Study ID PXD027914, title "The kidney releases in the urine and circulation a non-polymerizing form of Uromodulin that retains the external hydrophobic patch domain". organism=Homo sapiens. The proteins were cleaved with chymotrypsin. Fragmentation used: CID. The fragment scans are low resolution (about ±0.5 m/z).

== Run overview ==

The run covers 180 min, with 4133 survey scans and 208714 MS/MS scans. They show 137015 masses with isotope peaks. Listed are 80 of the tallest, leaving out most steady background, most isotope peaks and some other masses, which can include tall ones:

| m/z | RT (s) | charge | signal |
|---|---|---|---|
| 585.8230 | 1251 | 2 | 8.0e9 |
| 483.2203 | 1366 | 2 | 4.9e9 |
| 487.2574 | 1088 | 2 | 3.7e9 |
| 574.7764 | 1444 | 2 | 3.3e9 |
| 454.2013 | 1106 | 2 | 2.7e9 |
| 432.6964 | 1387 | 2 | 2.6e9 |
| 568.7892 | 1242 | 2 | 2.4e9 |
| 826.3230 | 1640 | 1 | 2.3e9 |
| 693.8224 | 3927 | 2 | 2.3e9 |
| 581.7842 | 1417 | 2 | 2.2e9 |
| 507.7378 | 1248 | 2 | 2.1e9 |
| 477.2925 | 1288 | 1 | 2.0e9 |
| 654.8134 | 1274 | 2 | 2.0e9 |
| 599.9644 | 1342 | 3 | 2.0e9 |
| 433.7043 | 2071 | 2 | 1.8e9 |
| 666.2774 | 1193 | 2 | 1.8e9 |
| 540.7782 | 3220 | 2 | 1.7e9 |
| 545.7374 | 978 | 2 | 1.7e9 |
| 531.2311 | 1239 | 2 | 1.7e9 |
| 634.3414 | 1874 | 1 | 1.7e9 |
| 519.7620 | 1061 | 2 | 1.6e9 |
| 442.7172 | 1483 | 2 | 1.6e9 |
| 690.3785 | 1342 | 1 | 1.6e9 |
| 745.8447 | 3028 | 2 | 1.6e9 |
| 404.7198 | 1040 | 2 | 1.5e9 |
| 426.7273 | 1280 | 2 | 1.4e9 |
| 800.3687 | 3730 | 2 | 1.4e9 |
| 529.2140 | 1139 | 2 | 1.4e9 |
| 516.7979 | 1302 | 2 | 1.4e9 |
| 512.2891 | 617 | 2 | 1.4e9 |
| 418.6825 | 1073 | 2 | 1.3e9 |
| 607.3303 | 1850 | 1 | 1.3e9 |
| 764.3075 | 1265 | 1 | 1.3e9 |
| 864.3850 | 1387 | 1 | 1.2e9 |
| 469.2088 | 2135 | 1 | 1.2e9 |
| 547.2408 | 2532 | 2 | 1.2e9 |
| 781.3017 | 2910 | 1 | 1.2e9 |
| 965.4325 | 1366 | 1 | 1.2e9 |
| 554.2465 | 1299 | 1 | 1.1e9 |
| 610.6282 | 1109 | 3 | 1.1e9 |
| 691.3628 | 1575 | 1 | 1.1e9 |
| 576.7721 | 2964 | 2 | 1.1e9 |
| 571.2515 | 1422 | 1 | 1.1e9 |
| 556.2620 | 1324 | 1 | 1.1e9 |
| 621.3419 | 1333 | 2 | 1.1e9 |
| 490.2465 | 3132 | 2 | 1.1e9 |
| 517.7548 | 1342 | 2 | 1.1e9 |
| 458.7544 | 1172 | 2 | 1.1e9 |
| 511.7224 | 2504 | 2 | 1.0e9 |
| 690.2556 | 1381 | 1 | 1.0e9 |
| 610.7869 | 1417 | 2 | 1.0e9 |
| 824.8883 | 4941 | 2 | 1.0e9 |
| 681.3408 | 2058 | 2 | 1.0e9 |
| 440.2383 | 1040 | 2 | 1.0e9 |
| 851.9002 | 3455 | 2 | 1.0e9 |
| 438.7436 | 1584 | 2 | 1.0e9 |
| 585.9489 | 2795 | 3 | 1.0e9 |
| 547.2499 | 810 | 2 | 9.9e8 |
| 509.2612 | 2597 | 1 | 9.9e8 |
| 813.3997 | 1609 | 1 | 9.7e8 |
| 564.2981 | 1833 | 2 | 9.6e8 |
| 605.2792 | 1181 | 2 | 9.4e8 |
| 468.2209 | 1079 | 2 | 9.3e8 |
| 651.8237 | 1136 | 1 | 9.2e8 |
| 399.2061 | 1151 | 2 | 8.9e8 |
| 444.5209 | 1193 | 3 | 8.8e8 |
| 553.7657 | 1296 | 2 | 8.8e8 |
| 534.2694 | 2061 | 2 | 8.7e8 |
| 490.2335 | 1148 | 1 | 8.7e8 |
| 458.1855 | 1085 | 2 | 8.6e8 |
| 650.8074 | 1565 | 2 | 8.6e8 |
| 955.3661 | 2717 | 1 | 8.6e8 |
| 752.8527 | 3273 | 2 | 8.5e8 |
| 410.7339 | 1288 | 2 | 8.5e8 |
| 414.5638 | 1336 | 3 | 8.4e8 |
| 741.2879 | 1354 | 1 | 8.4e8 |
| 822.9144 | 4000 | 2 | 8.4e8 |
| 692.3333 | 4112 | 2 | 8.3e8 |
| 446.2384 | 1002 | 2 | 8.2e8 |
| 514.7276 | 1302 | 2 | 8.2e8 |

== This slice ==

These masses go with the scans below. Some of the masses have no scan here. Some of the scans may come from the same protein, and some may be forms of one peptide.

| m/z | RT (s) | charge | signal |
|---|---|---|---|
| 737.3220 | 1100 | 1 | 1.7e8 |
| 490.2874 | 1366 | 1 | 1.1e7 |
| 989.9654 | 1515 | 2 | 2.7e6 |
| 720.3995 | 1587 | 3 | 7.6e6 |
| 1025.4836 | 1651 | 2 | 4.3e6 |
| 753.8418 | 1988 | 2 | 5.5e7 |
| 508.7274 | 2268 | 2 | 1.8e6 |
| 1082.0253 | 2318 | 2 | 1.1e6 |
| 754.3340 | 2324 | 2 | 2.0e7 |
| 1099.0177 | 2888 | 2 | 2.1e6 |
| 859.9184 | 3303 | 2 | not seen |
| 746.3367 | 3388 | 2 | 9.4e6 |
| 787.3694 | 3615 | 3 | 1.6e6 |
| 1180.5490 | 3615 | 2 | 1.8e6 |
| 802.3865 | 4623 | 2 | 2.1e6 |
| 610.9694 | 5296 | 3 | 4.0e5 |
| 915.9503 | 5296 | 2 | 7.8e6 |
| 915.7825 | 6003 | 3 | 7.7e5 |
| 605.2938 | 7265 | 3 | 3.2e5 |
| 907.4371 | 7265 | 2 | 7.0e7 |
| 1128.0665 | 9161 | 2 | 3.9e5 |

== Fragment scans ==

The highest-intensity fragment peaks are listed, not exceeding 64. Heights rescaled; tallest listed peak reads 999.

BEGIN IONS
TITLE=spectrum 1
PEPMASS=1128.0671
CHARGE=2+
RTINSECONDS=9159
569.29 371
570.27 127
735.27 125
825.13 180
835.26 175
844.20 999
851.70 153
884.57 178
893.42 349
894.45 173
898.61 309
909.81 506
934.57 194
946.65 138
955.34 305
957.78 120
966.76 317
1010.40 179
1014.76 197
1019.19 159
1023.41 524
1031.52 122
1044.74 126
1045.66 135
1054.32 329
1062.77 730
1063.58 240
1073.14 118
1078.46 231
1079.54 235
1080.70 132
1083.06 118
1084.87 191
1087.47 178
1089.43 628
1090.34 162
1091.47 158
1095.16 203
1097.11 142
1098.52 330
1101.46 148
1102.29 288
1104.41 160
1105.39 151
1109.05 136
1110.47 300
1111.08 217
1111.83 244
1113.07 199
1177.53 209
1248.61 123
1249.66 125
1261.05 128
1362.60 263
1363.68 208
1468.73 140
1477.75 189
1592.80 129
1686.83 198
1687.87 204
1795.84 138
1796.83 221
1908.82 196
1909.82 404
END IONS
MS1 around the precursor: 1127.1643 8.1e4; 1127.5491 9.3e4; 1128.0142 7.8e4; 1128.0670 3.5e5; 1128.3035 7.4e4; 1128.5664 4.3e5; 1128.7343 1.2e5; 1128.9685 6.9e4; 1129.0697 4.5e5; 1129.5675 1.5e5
Proposed peptide: (pyro)-QVLNMPNLNADQRNGFIQSL
Confidence in the match: confident
Protein: Immunoglobulin G-binding protein A (spa, P38507, Staphylococcus aureus), a common contaminant
Peak annotations: 844.20: y15++, 1062.77: b19++ or y9, 1023.41: y18++, 909.81: y16++, 569.29: b5, 893.42: b8, 966.76: y17++, 898.61: b16++, 1362.60: y12, 1078.46: b10, 1177.53: y10, 1363.68: y12 iso1, 1687.87: y15 iso1, 1686.83: y15, 1908.82: b17, 934.57: y8, 1477.75: b13, 894.45: b8 iso1, 1019.19: b18++, 1795.84: b16, 570.27: b5 iso1, 1248.61: y11

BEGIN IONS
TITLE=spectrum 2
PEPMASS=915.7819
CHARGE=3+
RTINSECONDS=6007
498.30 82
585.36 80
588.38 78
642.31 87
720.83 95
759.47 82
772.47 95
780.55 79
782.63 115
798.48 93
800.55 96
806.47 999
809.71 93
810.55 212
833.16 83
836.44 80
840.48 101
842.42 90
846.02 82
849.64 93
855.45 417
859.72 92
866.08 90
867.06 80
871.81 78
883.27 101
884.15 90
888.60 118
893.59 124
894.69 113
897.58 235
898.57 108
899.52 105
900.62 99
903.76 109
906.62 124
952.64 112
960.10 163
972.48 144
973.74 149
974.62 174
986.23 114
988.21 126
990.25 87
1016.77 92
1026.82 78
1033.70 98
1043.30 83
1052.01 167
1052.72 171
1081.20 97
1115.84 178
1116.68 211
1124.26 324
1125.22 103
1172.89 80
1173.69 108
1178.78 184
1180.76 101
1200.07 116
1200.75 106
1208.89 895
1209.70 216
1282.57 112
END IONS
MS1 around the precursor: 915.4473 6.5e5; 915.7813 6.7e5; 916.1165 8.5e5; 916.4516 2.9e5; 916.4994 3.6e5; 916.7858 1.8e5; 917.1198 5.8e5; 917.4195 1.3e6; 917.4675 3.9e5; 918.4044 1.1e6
Proposed peptide: GTLLISGGVTPAANAAQHDEAQQNAFY with an M+1 precursor
Confidence in the match: leaning
Next best: GTLLISGGVTPAANAAQHDEAQQN(deam)AFY - doubtful; GTLLISGGVTPAANAAQHDEAQQ(deam)NAFY - doubtful
Protein: Immunoglobulin G-binding protein A (spa, P38507, Staphylococcus aureus), a common contaminant
Peak annotations, assuming the first: 1208.89: b25++, 1124.26: y22++, 1052.01: y20++ or b22++, 988.21: b21++, 952.64: b20++, 1180.76: y23++, 798.48: b9, 642.31: y5 or b7, 498.30: b5, 585.36: b6, 1172.89: b24++, 780.55: b9-H2O

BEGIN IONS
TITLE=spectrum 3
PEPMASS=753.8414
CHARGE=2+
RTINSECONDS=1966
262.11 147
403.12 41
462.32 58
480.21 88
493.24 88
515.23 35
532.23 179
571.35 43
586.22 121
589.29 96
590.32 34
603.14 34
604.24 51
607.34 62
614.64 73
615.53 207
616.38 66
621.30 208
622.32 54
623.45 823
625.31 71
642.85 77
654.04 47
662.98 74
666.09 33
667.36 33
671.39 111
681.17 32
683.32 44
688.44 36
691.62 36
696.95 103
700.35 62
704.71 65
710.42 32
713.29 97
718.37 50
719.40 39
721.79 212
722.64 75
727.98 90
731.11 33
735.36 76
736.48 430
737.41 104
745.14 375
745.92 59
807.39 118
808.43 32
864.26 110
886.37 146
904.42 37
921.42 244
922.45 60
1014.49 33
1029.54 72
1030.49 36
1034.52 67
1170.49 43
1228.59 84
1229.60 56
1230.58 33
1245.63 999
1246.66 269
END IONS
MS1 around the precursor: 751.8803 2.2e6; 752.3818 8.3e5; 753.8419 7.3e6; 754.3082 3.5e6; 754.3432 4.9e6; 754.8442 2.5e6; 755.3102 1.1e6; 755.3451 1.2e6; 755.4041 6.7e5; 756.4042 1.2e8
Proposed peptide: NM(ox)PNLNADQRNGF
Confidence in the match: confident
Protein: Immunoglobulin G-binding protein A (spa, P38507, Staphylococcus aureus), a common contaminant
Peak annotations: 1245.63: y11, 623.45: y11++, 736.48: y6, 745.14: prec-H2O++, 1246.66: y11 iso1, 921.42: y8, 621.30: y5, 262.11: b2, 886.37: b8, 586.22: b5, 807.39: y7, 671.39: b12++, 737.41: y6 iso1, 696.95: y12++, 493.24: y4, 1228.59: y11-NH3, 1034.52: y9, 700.35: b6, 922.45: y8 iso1, 1229.60: y11-NH3 iso1, 622.32: y5 iso1, 604.24: y5-NH3, 718.37: y6-H2O, 683.32: b6-NH3, 1170.49: b10, 904.42: y8-NH3, 1014.49: b9, 808.43: y7 iso1

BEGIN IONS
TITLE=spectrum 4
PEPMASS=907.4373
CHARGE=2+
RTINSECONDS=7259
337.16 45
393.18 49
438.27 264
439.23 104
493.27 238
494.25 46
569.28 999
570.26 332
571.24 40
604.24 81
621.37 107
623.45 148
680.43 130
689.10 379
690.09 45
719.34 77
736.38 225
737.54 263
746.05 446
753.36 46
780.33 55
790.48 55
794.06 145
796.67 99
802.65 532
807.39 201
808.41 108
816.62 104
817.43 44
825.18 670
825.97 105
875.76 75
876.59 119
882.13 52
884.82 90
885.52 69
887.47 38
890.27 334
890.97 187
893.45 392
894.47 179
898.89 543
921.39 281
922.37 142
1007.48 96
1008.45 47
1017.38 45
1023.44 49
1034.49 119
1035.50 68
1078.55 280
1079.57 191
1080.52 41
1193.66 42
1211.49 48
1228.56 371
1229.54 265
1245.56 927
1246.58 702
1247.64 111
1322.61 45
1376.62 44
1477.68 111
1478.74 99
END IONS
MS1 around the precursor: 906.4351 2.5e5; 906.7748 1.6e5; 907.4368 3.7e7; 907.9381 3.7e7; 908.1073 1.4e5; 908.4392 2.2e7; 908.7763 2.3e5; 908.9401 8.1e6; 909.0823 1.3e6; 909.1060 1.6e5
Compared with scan 1, the neutral mass is about 441.26 Da lighter. Recurring here: scan 1's b5, b8, b10 and b13. Moved by the same mass: that scan's y8 to 493.27 (y4 here), y10 to 736.38 (y6 here), y11 to 807.39 (y7 here), y12 to 921.39 (y8 here), y15 to 1245.56 (y11 here).
Proposed peptide: (pyro)-QVLNMPNLNADQRNGF
Confidence in the match: confident
Protein: Immunoglobulin G-binding protein A (spa, P38507, Staphylococcus aureus), a common contaminant
Peak annotations: 569.28: b5, 1245.56: y11, 1246.58: y11 iso1, 825.18: b15++, 802.65: y14++, 746.05: y13++, 893.45: b8, 689.10: y12++, 1228.56: y11-NH3, 570.26: b5 iso1, 921.39: y8, 1078.55: b10, 1229.54: y11-NH3 iso1, 438.27: b4, 493.27: y4, 736.38: y6, 807.39: y7, 1079.57: b10 iso1, 894.47: b8 iso1, 623.45: y11++, 922.37: y8 iso1, 1034.49: y9, 1477.68: b13, 808.41: y7 iso1, 621.37: y5, 439.23: b4 iso1, 796.67: b14++, 1478.74: b13 iso1, 1007.48: b9, 604.24: y5-NH3, 719.34: y6-NH3, 1035.50: y9 iso1, 780.33: b7, 790.48: y7-NH3, 1008.45: b9 iso1, 494.25: y4 iso1, 337.16: y3, 1376.62: y12, 1193.66: b11

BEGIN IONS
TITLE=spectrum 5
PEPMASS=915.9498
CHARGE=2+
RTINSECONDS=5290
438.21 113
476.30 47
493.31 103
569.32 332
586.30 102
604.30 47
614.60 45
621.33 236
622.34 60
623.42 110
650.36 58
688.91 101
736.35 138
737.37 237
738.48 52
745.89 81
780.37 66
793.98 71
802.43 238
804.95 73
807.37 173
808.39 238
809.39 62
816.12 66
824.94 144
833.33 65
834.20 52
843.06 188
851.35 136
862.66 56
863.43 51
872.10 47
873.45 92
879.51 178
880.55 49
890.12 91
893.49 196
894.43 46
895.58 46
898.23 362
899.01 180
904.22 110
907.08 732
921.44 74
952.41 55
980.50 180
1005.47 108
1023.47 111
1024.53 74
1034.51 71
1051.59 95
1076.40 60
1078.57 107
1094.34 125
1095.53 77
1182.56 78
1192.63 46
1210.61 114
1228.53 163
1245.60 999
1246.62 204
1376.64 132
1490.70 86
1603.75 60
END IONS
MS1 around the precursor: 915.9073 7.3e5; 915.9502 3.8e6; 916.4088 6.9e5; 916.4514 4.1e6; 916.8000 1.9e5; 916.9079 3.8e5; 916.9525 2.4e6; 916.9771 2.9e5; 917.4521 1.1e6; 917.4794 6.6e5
Against scan 4, the neutral mass is about 17.02 Da heavier. Shared peaks include scan 4's y8, y9, y11, y11++, y12, y12++, y13++ and y14++. Shifted by that mass, divided by the ion's charge: that scan's b5 to 586.30, b9 to 1024.53, b10 to 1095.53, b11 to 1210.61, b14++ to 804.95.
Proposed peptide: QVLNMPNLNADQRNGF
Confidence in the match: confident
Protein: Immunoglobulin G-binding protein A (spa, P38507, Staphylococcus aureus), a common contaminant
Peak annotations: 1245.60: y11, 907.08: prec-H2O++, 569.32: b5-NH3, 802.43: y14++, 621.33: y5, 1246.62: y11 iso1, 893.49: b8-NH3, 843.06: y15-H2O++, 807.37: y7, 1228.53: y11-NH3, 736.35: y6, 1376.64: y12, 1210.61: b11, 438.21: b4-NH3, 623.42: y11++, 1078.57: b10-NH3, 493.31: y4, 586.30: b5, 688.91: y12++, 1490.70: y13, 745.89: y13++, 1182.56: a11, 1095.53: b10, 921.44: y8, 1024.53: b9, 804.95: b14++, 1034.51: y9, 780.37: b7-NH3, 622.34: y5 iso1, 1603.75: y14, 604.30: y5-NH3, 476.30: y4-NH3, 894.43: b8-NH3 iso1, 1192.63: b11-H2O

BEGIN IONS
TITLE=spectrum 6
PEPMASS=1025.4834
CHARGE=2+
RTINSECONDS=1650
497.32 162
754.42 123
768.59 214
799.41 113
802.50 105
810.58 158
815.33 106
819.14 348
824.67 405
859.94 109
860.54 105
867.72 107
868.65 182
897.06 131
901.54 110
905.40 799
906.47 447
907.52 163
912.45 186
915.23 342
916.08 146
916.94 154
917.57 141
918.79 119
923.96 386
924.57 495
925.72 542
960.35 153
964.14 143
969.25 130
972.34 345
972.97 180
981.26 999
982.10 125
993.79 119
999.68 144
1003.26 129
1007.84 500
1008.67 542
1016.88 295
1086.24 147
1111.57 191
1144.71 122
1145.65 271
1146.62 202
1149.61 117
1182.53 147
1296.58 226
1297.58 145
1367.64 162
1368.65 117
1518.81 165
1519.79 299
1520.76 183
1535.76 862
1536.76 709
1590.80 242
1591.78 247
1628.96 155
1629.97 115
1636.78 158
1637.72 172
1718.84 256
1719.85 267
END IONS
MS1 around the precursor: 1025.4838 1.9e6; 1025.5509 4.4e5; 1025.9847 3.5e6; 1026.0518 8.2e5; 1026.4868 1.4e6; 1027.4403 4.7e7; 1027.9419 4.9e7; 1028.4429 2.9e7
Proposed peptide: ISGGVTPAANAAQHDEAQQNA
Confidence in the match: confident
Protein: Immunoglobulin G-binding protein A (spa, P38507, Staphylococcus aureus), a common contaminant
Peak annotations: 981.26: b20++, 1535.76: y15, 1536.76: y15 iso1, 925.72: y19++, 923.96: b19++, 819.14: y16++, 1519.79: b16, 1719.85: b18 iso1, 1718.84: b18, 1591.78: b17 iso1, 1590.80: b17, 1296.58: y12, 768.59: y15++, 1111.57: y10, 912.45: y8, 1520.76: b16 iso1, 868.65: y17++ or b10, 1637.72: y16 iso1, 497.32: b6-H2O, 1367.64: y13, 1636.78: y16, 1182.53: y11, 1297.58: y12 iso1, 897.06: y18++, 969.25: y20++, 754.42: b9, 1368.65: y13 iso1

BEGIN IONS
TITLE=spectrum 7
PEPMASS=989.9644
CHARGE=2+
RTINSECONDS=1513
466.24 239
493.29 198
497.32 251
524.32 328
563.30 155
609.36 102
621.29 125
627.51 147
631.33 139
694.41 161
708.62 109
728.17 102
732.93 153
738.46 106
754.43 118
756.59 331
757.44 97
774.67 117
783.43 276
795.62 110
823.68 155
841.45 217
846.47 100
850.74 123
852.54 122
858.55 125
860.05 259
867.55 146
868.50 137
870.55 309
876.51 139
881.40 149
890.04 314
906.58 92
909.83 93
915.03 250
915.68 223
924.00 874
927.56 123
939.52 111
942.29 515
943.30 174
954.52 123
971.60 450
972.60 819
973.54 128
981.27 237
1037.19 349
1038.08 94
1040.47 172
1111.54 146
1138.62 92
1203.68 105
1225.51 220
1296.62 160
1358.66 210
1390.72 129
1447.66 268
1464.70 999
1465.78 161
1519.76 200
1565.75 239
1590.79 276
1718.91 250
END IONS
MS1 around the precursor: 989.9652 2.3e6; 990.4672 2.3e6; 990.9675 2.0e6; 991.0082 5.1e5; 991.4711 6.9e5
Against scan 6, the neutral mass is about 71.04 Da lighter. The peaks in common include scan 6's b9, b16, b17, b18 and b19++. Shifted by that mass: scan 6's y8 to 841.45 (y7 here), y10 to 1040.47 (y9 here), y11 to 1111.54 (y10 here), y12 to 1225.51 (y11 here), y13 to 1296.62 (y12 here).
Proposed peptide: ISGGVTPAANAAQHDEAQQN
Confidence in the match: confident
Protein: Immunoglobulin G-binding protein A (spa, P38507, Staphylococcus aureus), a common contaminant
Peak annotations: 1464.70: y14, 924.00: b19++, 890.04: y18++, 783.43: y15++, 1590.79: b17, 1447.66: y14-NH3, 860.05: b18++, 497.32: b6-H2O, 1718.91: b18, 1565.75: y15, 981.27: prec-H2O++, 1225.51: y11, 841.45: y7, 1519.76: b16, 1040.47: y9, 1465.78: y14 iso1, 1296.62: y12, 732.93: y14++, 1111.54: y10, 1390.72: b15, 754.43: b9, 939.52: b11, 1138.62: b13

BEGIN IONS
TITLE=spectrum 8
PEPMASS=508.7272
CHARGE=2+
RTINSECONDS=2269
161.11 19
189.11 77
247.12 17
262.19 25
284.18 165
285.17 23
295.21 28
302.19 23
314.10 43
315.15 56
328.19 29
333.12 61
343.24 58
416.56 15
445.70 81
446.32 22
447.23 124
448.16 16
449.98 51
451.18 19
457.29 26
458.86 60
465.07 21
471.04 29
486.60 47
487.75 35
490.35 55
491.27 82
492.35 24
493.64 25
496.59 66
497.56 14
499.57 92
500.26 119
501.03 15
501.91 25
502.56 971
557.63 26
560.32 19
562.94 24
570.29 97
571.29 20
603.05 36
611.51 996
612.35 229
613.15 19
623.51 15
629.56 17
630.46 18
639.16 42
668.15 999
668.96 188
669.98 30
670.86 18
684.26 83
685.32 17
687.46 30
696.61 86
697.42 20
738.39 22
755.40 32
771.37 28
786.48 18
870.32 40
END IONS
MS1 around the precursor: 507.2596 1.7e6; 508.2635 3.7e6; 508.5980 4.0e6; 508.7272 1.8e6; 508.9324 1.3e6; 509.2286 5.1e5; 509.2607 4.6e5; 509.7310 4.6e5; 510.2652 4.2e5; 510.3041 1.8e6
Proposed peptide: NMPNLNADQ
Confidence in the match: fairly confident
Protein: Immunoglobulin G-binding protein A (spa, P38507, Staphylococcus aureus), a common contaminant
Peak annotations: 447.23: y4, 570.29: b5, 499.57: prec-H2O++, 684.26: b6, 333.12: y3, 343.24: b3, 870.32: b8, 755.40: b7, 771.37: y7, 457.29: b4, 262.19: y2, 738.39: b7-NH3, 571.29: b5 iso1, 685.32: b6 iso1, 448.16: y4 iso1

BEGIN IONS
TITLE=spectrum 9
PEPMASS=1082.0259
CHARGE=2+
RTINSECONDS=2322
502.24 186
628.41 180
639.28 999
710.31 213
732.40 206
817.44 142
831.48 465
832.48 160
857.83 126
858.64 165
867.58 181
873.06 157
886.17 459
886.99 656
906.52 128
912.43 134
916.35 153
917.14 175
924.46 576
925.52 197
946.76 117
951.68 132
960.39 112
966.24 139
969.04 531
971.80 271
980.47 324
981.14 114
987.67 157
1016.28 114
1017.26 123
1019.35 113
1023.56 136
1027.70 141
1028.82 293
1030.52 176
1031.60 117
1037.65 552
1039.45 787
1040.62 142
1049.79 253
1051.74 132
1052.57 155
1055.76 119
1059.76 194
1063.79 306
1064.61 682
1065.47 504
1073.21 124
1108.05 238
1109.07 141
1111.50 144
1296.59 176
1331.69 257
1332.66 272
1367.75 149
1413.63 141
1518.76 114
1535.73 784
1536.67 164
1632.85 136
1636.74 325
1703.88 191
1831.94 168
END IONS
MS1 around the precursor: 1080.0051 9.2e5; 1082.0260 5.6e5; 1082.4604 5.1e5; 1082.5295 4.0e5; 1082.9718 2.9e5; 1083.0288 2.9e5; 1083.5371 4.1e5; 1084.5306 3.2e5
Relative to scan 6, this peptide measures about 113.09 Da heavier. Shared peaks include scan 6's y8, y10, y12, y13, y15, y16 and y20++. Moved by the same mass, divided by the ion's charge: scan 6's b9 to 867.58 (b10 here), b16 to 1632.85 (b17 here), b17 to 1703.88 (b18 here), b18 to 1831.94 (b19 here), b19++ to 980.47 (b20++ here).
Proposed peptide: LISGGVTPAANAAQHDEAQQNA
Confidence in the match: confident
Protein: Immunoglobulin G-binding protein A (spa, P38507, Staphylococcus aureus), a common contaminant
Peak annotations: 1535.73: y15, 1037.65: b21++, 969.04: y20++, 1636.74: y16, 980.47: b20++, 1703.88: b18, 867.58: b10, 628.41: b7, 1296.59: y12, 1831.94: b19, 1536.67: y15 iso1, 1052.57: b12, 1367.75: y13, 1111.50: y10, 1632.85: b17, 912.43: y8, 1073.21: prec-H2O++, 1518.76: y15-NH3

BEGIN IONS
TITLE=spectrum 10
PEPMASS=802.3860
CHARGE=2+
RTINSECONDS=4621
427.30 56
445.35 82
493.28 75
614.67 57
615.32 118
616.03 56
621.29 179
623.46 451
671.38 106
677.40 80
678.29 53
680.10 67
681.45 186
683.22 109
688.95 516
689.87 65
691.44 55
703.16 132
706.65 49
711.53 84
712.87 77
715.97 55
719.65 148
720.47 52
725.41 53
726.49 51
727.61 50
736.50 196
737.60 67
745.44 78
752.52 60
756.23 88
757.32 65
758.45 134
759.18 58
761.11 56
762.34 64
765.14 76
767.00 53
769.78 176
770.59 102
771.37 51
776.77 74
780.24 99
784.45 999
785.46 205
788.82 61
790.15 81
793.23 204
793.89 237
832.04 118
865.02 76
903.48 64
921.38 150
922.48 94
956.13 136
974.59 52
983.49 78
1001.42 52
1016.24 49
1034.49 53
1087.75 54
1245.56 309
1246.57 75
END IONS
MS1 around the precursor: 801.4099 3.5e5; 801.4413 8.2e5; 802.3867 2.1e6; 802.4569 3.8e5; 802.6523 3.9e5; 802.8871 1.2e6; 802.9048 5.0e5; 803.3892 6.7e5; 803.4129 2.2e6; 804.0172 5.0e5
Against scan 5, this peptide measures about 227.13 Da lighter. Recurring here: scan 5's y4, y5, y8, y9, y11, y11++ and y12++. Shifted by that mass: scan 5's b11 to 983.49 (b9 here).
Proposed peptide: LNMPNLNADQRNGF
Confidence in the match: confident
Protein: Immunoglobulin G-binding protein A (spa, P38507, Staphylococcus aureus), a common contaminant
Peak annotations: 688.95: y12++, 623.46: y11++, 1245.56: y11, 793.23: prec-H2O++, 621.29: y5, 921.38: y8, 683.22: b6, 780.24: b7-NH3, 922.48: y8 iso1, 983.49: b9, 1246.57: y11 iso1, 493.28: y4, 1034.49: y9

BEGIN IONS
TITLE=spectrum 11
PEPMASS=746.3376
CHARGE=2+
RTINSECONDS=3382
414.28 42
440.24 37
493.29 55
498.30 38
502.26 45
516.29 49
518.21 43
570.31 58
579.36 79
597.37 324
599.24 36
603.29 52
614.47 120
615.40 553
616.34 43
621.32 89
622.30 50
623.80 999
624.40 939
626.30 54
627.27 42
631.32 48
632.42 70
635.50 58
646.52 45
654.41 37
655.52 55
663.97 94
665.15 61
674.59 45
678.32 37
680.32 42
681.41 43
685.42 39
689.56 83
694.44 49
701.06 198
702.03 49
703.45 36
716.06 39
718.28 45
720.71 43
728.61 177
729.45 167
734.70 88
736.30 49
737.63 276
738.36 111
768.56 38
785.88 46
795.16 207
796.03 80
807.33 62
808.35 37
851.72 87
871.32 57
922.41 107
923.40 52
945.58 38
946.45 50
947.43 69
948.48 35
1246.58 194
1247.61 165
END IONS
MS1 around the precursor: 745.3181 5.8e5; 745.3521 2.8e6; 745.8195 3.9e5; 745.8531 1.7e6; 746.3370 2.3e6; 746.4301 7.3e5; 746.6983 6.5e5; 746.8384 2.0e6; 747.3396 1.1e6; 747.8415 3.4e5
Compared with scan 3, the neutral mass is about 15.01 Da lighter. The peaks in common include that scan's y4, y5, y6, y7 and y11++. Shifted by that mass, divided by the ion's charge: that scan's b6 to 685.42, b8 to 871.32, b12++ to 663.97, y12++ to 689.56.
Proposed peptide: NMPNLN(deam)ADQRNGF
Confidence in the match: confident
Protein: Immunoglobulin G-binding protein A (spa, P38507, Staphylococcus aureus), a common contaminant
Peak annotations: 623.80: y11++, 737.63: prec-H2O++, 1246.58: y11, 1247.61: y11 iso1, 738.36: b7-H2O, 922.41: y8, 663.97: b12++, 621.32: y5, 689.56: y12++, 807.33: y7, 570.31: b5, 871.32: b8, 493.29: y4, 923.40: y8 iso1, 603.29: y5-H2O, 736.30: y6, 718.28: y6-H2O, 685.42: b6, 440.24: b4-NH3, 808.35: y7 iso1

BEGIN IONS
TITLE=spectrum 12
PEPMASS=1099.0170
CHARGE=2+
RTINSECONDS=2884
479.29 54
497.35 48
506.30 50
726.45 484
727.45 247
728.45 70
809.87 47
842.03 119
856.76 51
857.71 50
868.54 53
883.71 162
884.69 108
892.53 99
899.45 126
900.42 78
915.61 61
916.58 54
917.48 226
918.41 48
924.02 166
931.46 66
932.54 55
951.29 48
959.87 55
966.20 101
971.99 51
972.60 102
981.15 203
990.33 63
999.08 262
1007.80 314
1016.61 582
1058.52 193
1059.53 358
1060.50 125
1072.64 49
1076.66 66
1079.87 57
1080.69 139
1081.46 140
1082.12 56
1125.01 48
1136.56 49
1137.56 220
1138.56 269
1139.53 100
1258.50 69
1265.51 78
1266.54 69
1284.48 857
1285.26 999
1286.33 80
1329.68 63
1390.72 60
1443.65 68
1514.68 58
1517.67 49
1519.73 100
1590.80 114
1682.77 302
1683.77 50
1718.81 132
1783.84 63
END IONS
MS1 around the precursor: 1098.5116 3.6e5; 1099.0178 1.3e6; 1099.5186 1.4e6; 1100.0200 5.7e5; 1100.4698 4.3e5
Against scan 6, this peptide measures about 147.07 Da heavier. The peaks in common include that scan's b16, b17, b18, b19++ and b20++. Moved by the same mass: that scan's y8 to 1059.53 (y9 here), y11 to 1329.68 (y12 here), y12 to 1443.65 (y13 here), y13 to 1514.68 (y14 here), y15 to 1682.77 (y16 here).
Proposed peptide: ISGGVTPAANAAQHDEAQQNAF
Confidence in the match: confident
Protein: Immunoglobulin G-binding protein A (spa, P38507, Staphylococcus aureus), a common contaminant
Peak annotations: 1016.61: b21++, 726.45: a9, 1059.53: y9, 1682.77: y16, 1138.56: b13, 999.08: y20++, 981.15: b20++, 924.02: b19++, 1718.81: b18, 1060.50: y9 iso1, 842.03: y16++, 1590.80: b17, 1519.73: b16, 1139.53: b13 iso1, 892.53: y17++, 1443.65: y13, 1329.68: y12, 1783.84: y17, 1390.72: b15, 1514.68: y14, 479.29: y4, 868.54: b10, 1683.77: y16 iso1, 497.35: b6-H2O

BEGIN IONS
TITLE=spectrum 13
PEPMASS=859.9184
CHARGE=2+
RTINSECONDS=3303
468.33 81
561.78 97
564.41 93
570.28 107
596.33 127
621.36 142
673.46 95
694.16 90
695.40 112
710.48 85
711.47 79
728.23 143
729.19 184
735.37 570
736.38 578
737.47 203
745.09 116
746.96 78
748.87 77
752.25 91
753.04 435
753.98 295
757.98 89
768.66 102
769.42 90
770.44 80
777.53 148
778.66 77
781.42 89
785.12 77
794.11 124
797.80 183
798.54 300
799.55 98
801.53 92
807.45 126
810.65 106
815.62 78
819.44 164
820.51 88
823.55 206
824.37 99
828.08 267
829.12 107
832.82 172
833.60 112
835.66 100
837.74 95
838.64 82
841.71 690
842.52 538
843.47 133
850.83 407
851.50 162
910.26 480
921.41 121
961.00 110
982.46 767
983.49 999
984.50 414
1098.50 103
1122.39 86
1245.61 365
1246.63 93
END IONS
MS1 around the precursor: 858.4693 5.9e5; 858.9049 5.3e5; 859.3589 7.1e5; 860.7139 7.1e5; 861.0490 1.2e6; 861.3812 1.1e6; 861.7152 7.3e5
Against scan 3, the neutral mass is about 212.15 Da heavier. Recurring here: that scan's y5, y6, y7, y8 and y11. Shifted by that mass: that scan's b5 to 798.54 (b7 here), b8 to 1098.50 (b10 here).
Proposed peptide: VLNM(ox)PNLNADQRNGF
Confidence in the match: confident
Protein: Immunoglobulin G-binding protein A (spa, P38507, Staphylococcus aureus), a common contaminant
Peak annotations: 983.49: b9, 736.38: y6, 984.50: b9 iso1, 850.83: prec-H2O++, 1245.61: y11, 798.54: b7, 737.47: y6 iso1, 621.36: y5, 807.45: y7, 921.41: y8, 810.65: y14++, 1098.50: b10, 799.55: b7 iso1, 1246.63: y11 iso1, 781.42: b7-NH3, 748.87: b13++

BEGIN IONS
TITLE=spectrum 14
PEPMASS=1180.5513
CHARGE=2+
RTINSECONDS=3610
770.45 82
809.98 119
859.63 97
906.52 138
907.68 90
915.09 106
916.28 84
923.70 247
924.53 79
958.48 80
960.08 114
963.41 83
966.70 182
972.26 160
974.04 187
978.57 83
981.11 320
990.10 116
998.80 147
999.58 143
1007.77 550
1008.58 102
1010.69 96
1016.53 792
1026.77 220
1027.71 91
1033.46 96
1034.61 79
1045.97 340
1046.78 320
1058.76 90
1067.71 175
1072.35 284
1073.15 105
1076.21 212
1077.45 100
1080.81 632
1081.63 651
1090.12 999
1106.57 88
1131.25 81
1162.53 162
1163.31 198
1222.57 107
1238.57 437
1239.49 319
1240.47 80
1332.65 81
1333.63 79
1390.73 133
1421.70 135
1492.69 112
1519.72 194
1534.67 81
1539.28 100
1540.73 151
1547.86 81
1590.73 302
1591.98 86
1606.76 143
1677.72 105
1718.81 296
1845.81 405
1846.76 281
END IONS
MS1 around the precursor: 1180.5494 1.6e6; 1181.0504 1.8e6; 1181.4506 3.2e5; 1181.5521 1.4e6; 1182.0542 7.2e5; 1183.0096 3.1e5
Against scan 12, the neutral mass is about 163.07 Da heavier. Shared peaks include that scan's b15, b16, b17, b18, b20++ and b21++. Moved by the same mass: that scan's y9 to 1222.57 (y10 here), y12 to 1492.69 (y13 here), y13 to 1606.76 (y14 here), y14 to 1677.72 (y15 here), y16 to 1845.81 (y17 here).
Proposed peptide: ISGGVTPAANAAQHDEAQQNAFY
Confidence in the match: confident
Protein: Immunoglobulin G-binding protein A (spa, P38507, Staphylococcus aureus), a common contaminant
Peak annotations: 1090.12: b22++, 1016.53: b21++, 1080.81: y21++, 1845.81: y17, 981.11: b20++, 1590.73: b17, 1718.81: b18, 1846.76: y17 iso1, 1519.72: b16, 974.04: y18++, 1606.76: y14, 1421.70: y12, 1390.73: b15, 1492.69: y13, 1222.57: y10, 1677.72: y15, 770.45: y6

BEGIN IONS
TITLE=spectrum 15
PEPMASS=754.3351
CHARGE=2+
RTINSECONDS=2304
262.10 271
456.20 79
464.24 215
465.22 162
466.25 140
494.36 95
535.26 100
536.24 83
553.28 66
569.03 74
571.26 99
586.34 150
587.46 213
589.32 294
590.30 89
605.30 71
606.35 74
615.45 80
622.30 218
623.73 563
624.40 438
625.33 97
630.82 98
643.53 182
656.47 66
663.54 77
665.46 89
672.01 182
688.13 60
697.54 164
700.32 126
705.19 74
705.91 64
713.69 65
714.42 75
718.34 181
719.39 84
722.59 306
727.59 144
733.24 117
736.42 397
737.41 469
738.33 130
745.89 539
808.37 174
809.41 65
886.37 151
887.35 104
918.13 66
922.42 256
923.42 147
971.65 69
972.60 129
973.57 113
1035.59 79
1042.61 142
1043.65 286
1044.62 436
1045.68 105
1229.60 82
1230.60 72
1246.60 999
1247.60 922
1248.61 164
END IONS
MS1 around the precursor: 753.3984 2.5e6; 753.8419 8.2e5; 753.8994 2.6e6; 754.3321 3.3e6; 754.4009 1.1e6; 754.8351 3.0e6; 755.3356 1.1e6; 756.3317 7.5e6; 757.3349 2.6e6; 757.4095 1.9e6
Against scan 3, the neutral mass is about 0.99 Da heavier. Shared peaks include scan 3's b2, b5, b6, b8 and y11++.
Proposed peptide: NM(ox)PNLNADQRN(deam)GF
Confidence in the match: confident
Protein: Immunoglobulin G-binding protein A (spa, P38507, Staphylococcus aureus), a common contaminant
Peak annotations: 1246.60: y11, 1247.60: y11 iso1, 623.73: y11++, 737.41: y6, 262.10: b2, 922.42: y8, 622.30: y5, 643.53: b11++, 672.01: b12++, 808.37: y7, 697.54: y12++, 886.37: b8, 586.34: b5, 923.42: y8 iso1, 738.33: y6 iso1, 700.32: b6, 887.35: b8 iso1, 494.36: y4, 1229.60: y11-NH3, 1035.59: y9, 456.20: b4-NH3, 1230.60: y11-NH3 iso1, 605.30: y5-NH3, 809.41: y7 iso1

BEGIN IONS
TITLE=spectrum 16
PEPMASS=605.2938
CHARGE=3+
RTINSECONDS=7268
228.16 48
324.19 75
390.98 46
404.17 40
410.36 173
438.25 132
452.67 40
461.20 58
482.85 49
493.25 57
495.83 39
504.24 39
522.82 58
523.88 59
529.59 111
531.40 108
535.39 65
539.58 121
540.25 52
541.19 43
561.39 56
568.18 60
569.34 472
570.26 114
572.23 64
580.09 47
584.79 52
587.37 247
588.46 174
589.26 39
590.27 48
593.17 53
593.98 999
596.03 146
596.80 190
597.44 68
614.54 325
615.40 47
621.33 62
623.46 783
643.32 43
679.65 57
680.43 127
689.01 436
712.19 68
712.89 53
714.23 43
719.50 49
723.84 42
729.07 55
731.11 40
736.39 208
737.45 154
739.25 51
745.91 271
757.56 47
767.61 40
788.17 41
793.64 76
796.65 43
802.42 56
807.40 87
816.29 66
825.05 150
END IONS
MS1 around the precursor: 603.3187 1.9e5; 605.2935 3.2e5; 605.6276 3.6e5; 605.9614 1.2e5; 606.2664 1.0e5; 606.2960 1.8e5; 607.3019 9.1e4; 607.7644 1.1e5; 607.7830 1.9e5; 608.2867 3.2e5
Same neutral mass as scan 4, in a different charge state and at about the same time. The peaks in common include scan 4's y4, y5, y6, y7, y11++, y12++, y13++ and y14++.
Proposed peptide: (pyro)-QVLNMPNLNADQRNGF
Confidence in the match: confident
Protein: Immunoglobulin G-binding protein A (spa, P38507, Staphylococcus aureus), a common contaminant
Peak annotations: 623.46: y11++, 569.34: b5, 689.01: y12++, 614.54: y11-H2O++, 745.91: y13++, 736.39: y6, 825.05: b15++, 438.25: b4, 570.26: b5 iso1, 807.40: y7, 324.19: b3, 621.33: y5, 461.20: y8++, 493.25: y4, 802.42: y14++

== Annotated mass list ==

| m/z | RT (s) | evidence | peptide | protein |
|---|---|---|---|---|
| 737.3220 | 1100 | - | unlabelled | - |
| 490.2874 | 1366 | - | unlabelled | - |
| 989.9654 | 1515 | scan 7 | ISGGVTPAANAAQHDEAQQN | spa of Staphylococcus aureus, a contaminant |
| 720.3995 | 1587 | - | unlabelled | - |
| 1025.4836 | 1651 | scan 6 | ISGGVTPAANAAQHDEAQQNA | spa of Staphylococcus aureus, a contaminant |
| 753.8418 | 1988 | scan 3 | NM(ox)PNLNADQRNGF | spa of Staphylococcus aureus, a contaminant |
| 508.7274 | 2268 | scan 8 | NMPNLNADQ | spa of Staphylococcus aureus, a contaminant |
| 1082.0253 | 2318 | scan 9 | LISGGVTPAANAAQHDEAQQNA | spa of Staphylococcus aureus, a contaminant |
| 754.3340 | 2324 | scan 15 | NM(ox)PNLNADQRN(deam)GF | spa of Staphylococcus aureus, a contaminant |
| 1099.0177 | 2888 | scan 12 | ISGGVTPAANAAQHDEAQQNAF | spa of Staphylococcus aureus, a contaminant |
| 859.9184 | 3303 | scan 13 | VLNM(ox)PNLNADQRNGF | spa of Staphylococcus aureus, a contaminant |
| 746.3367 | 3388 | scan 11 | NMPNLN(deam)ADQRNGF | spa of Staphylococcus aureus, a contaminant |
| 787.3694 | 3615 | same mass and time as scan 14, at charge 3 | ISGGVTPAANAAQHDEAQQNAFY | spa of Staphylococcus aureus, a contaminant |
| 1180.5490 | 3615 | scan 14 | ISGGVTPAANAAQHDEAQQNAFY | spa of Staphylococcus aureus, a contaminant |
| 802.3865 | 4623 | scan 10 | LNMPNLNADQRNGF | spa of Staphylococcus aureus, a contaminant |
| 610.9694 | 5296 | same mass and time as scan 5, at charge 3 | QVLNMPNLNADQRNGF | spa of Staphylococcus aureus, a contaminant |
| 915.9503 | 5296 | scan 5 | QVLNMPNLNADQRNGF | spa of Staphylococcus aureus, a contaminant |
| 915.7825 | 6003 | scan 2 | GTLLISGGVTPAANAAQHDEAQQNAFY with an M+1 precursor (uncertain) | spa of Staphylococcus aureus, a contaminant |
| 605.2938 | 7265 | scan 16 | (pyro)-QVLNMPNLNADQRNGF | spa of Staphylococcus aureus, a contaminant |
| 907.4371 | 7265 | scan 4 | (pyro)-QVLNMPNLNADQRNGF | spa of Staphylococcus aureus, a contaminant |
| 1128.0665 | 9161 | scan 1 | (pyro)-QVLNMPNLNADQRNGFIQSL | spa of Staphylococcus aureus, a contaminant |

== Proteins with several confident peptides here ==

- Scans 1, 2, 3, 4, 5, 6, 7, 8, 9, 10, 11, 12, 13, 14, 15 and 16: 12 peptides of Immunoglobulin G-binding protein A (spa, P38507, Staphylococcus aureus), a common contaminant. These scans cover residues 22-68 of its 508 residues.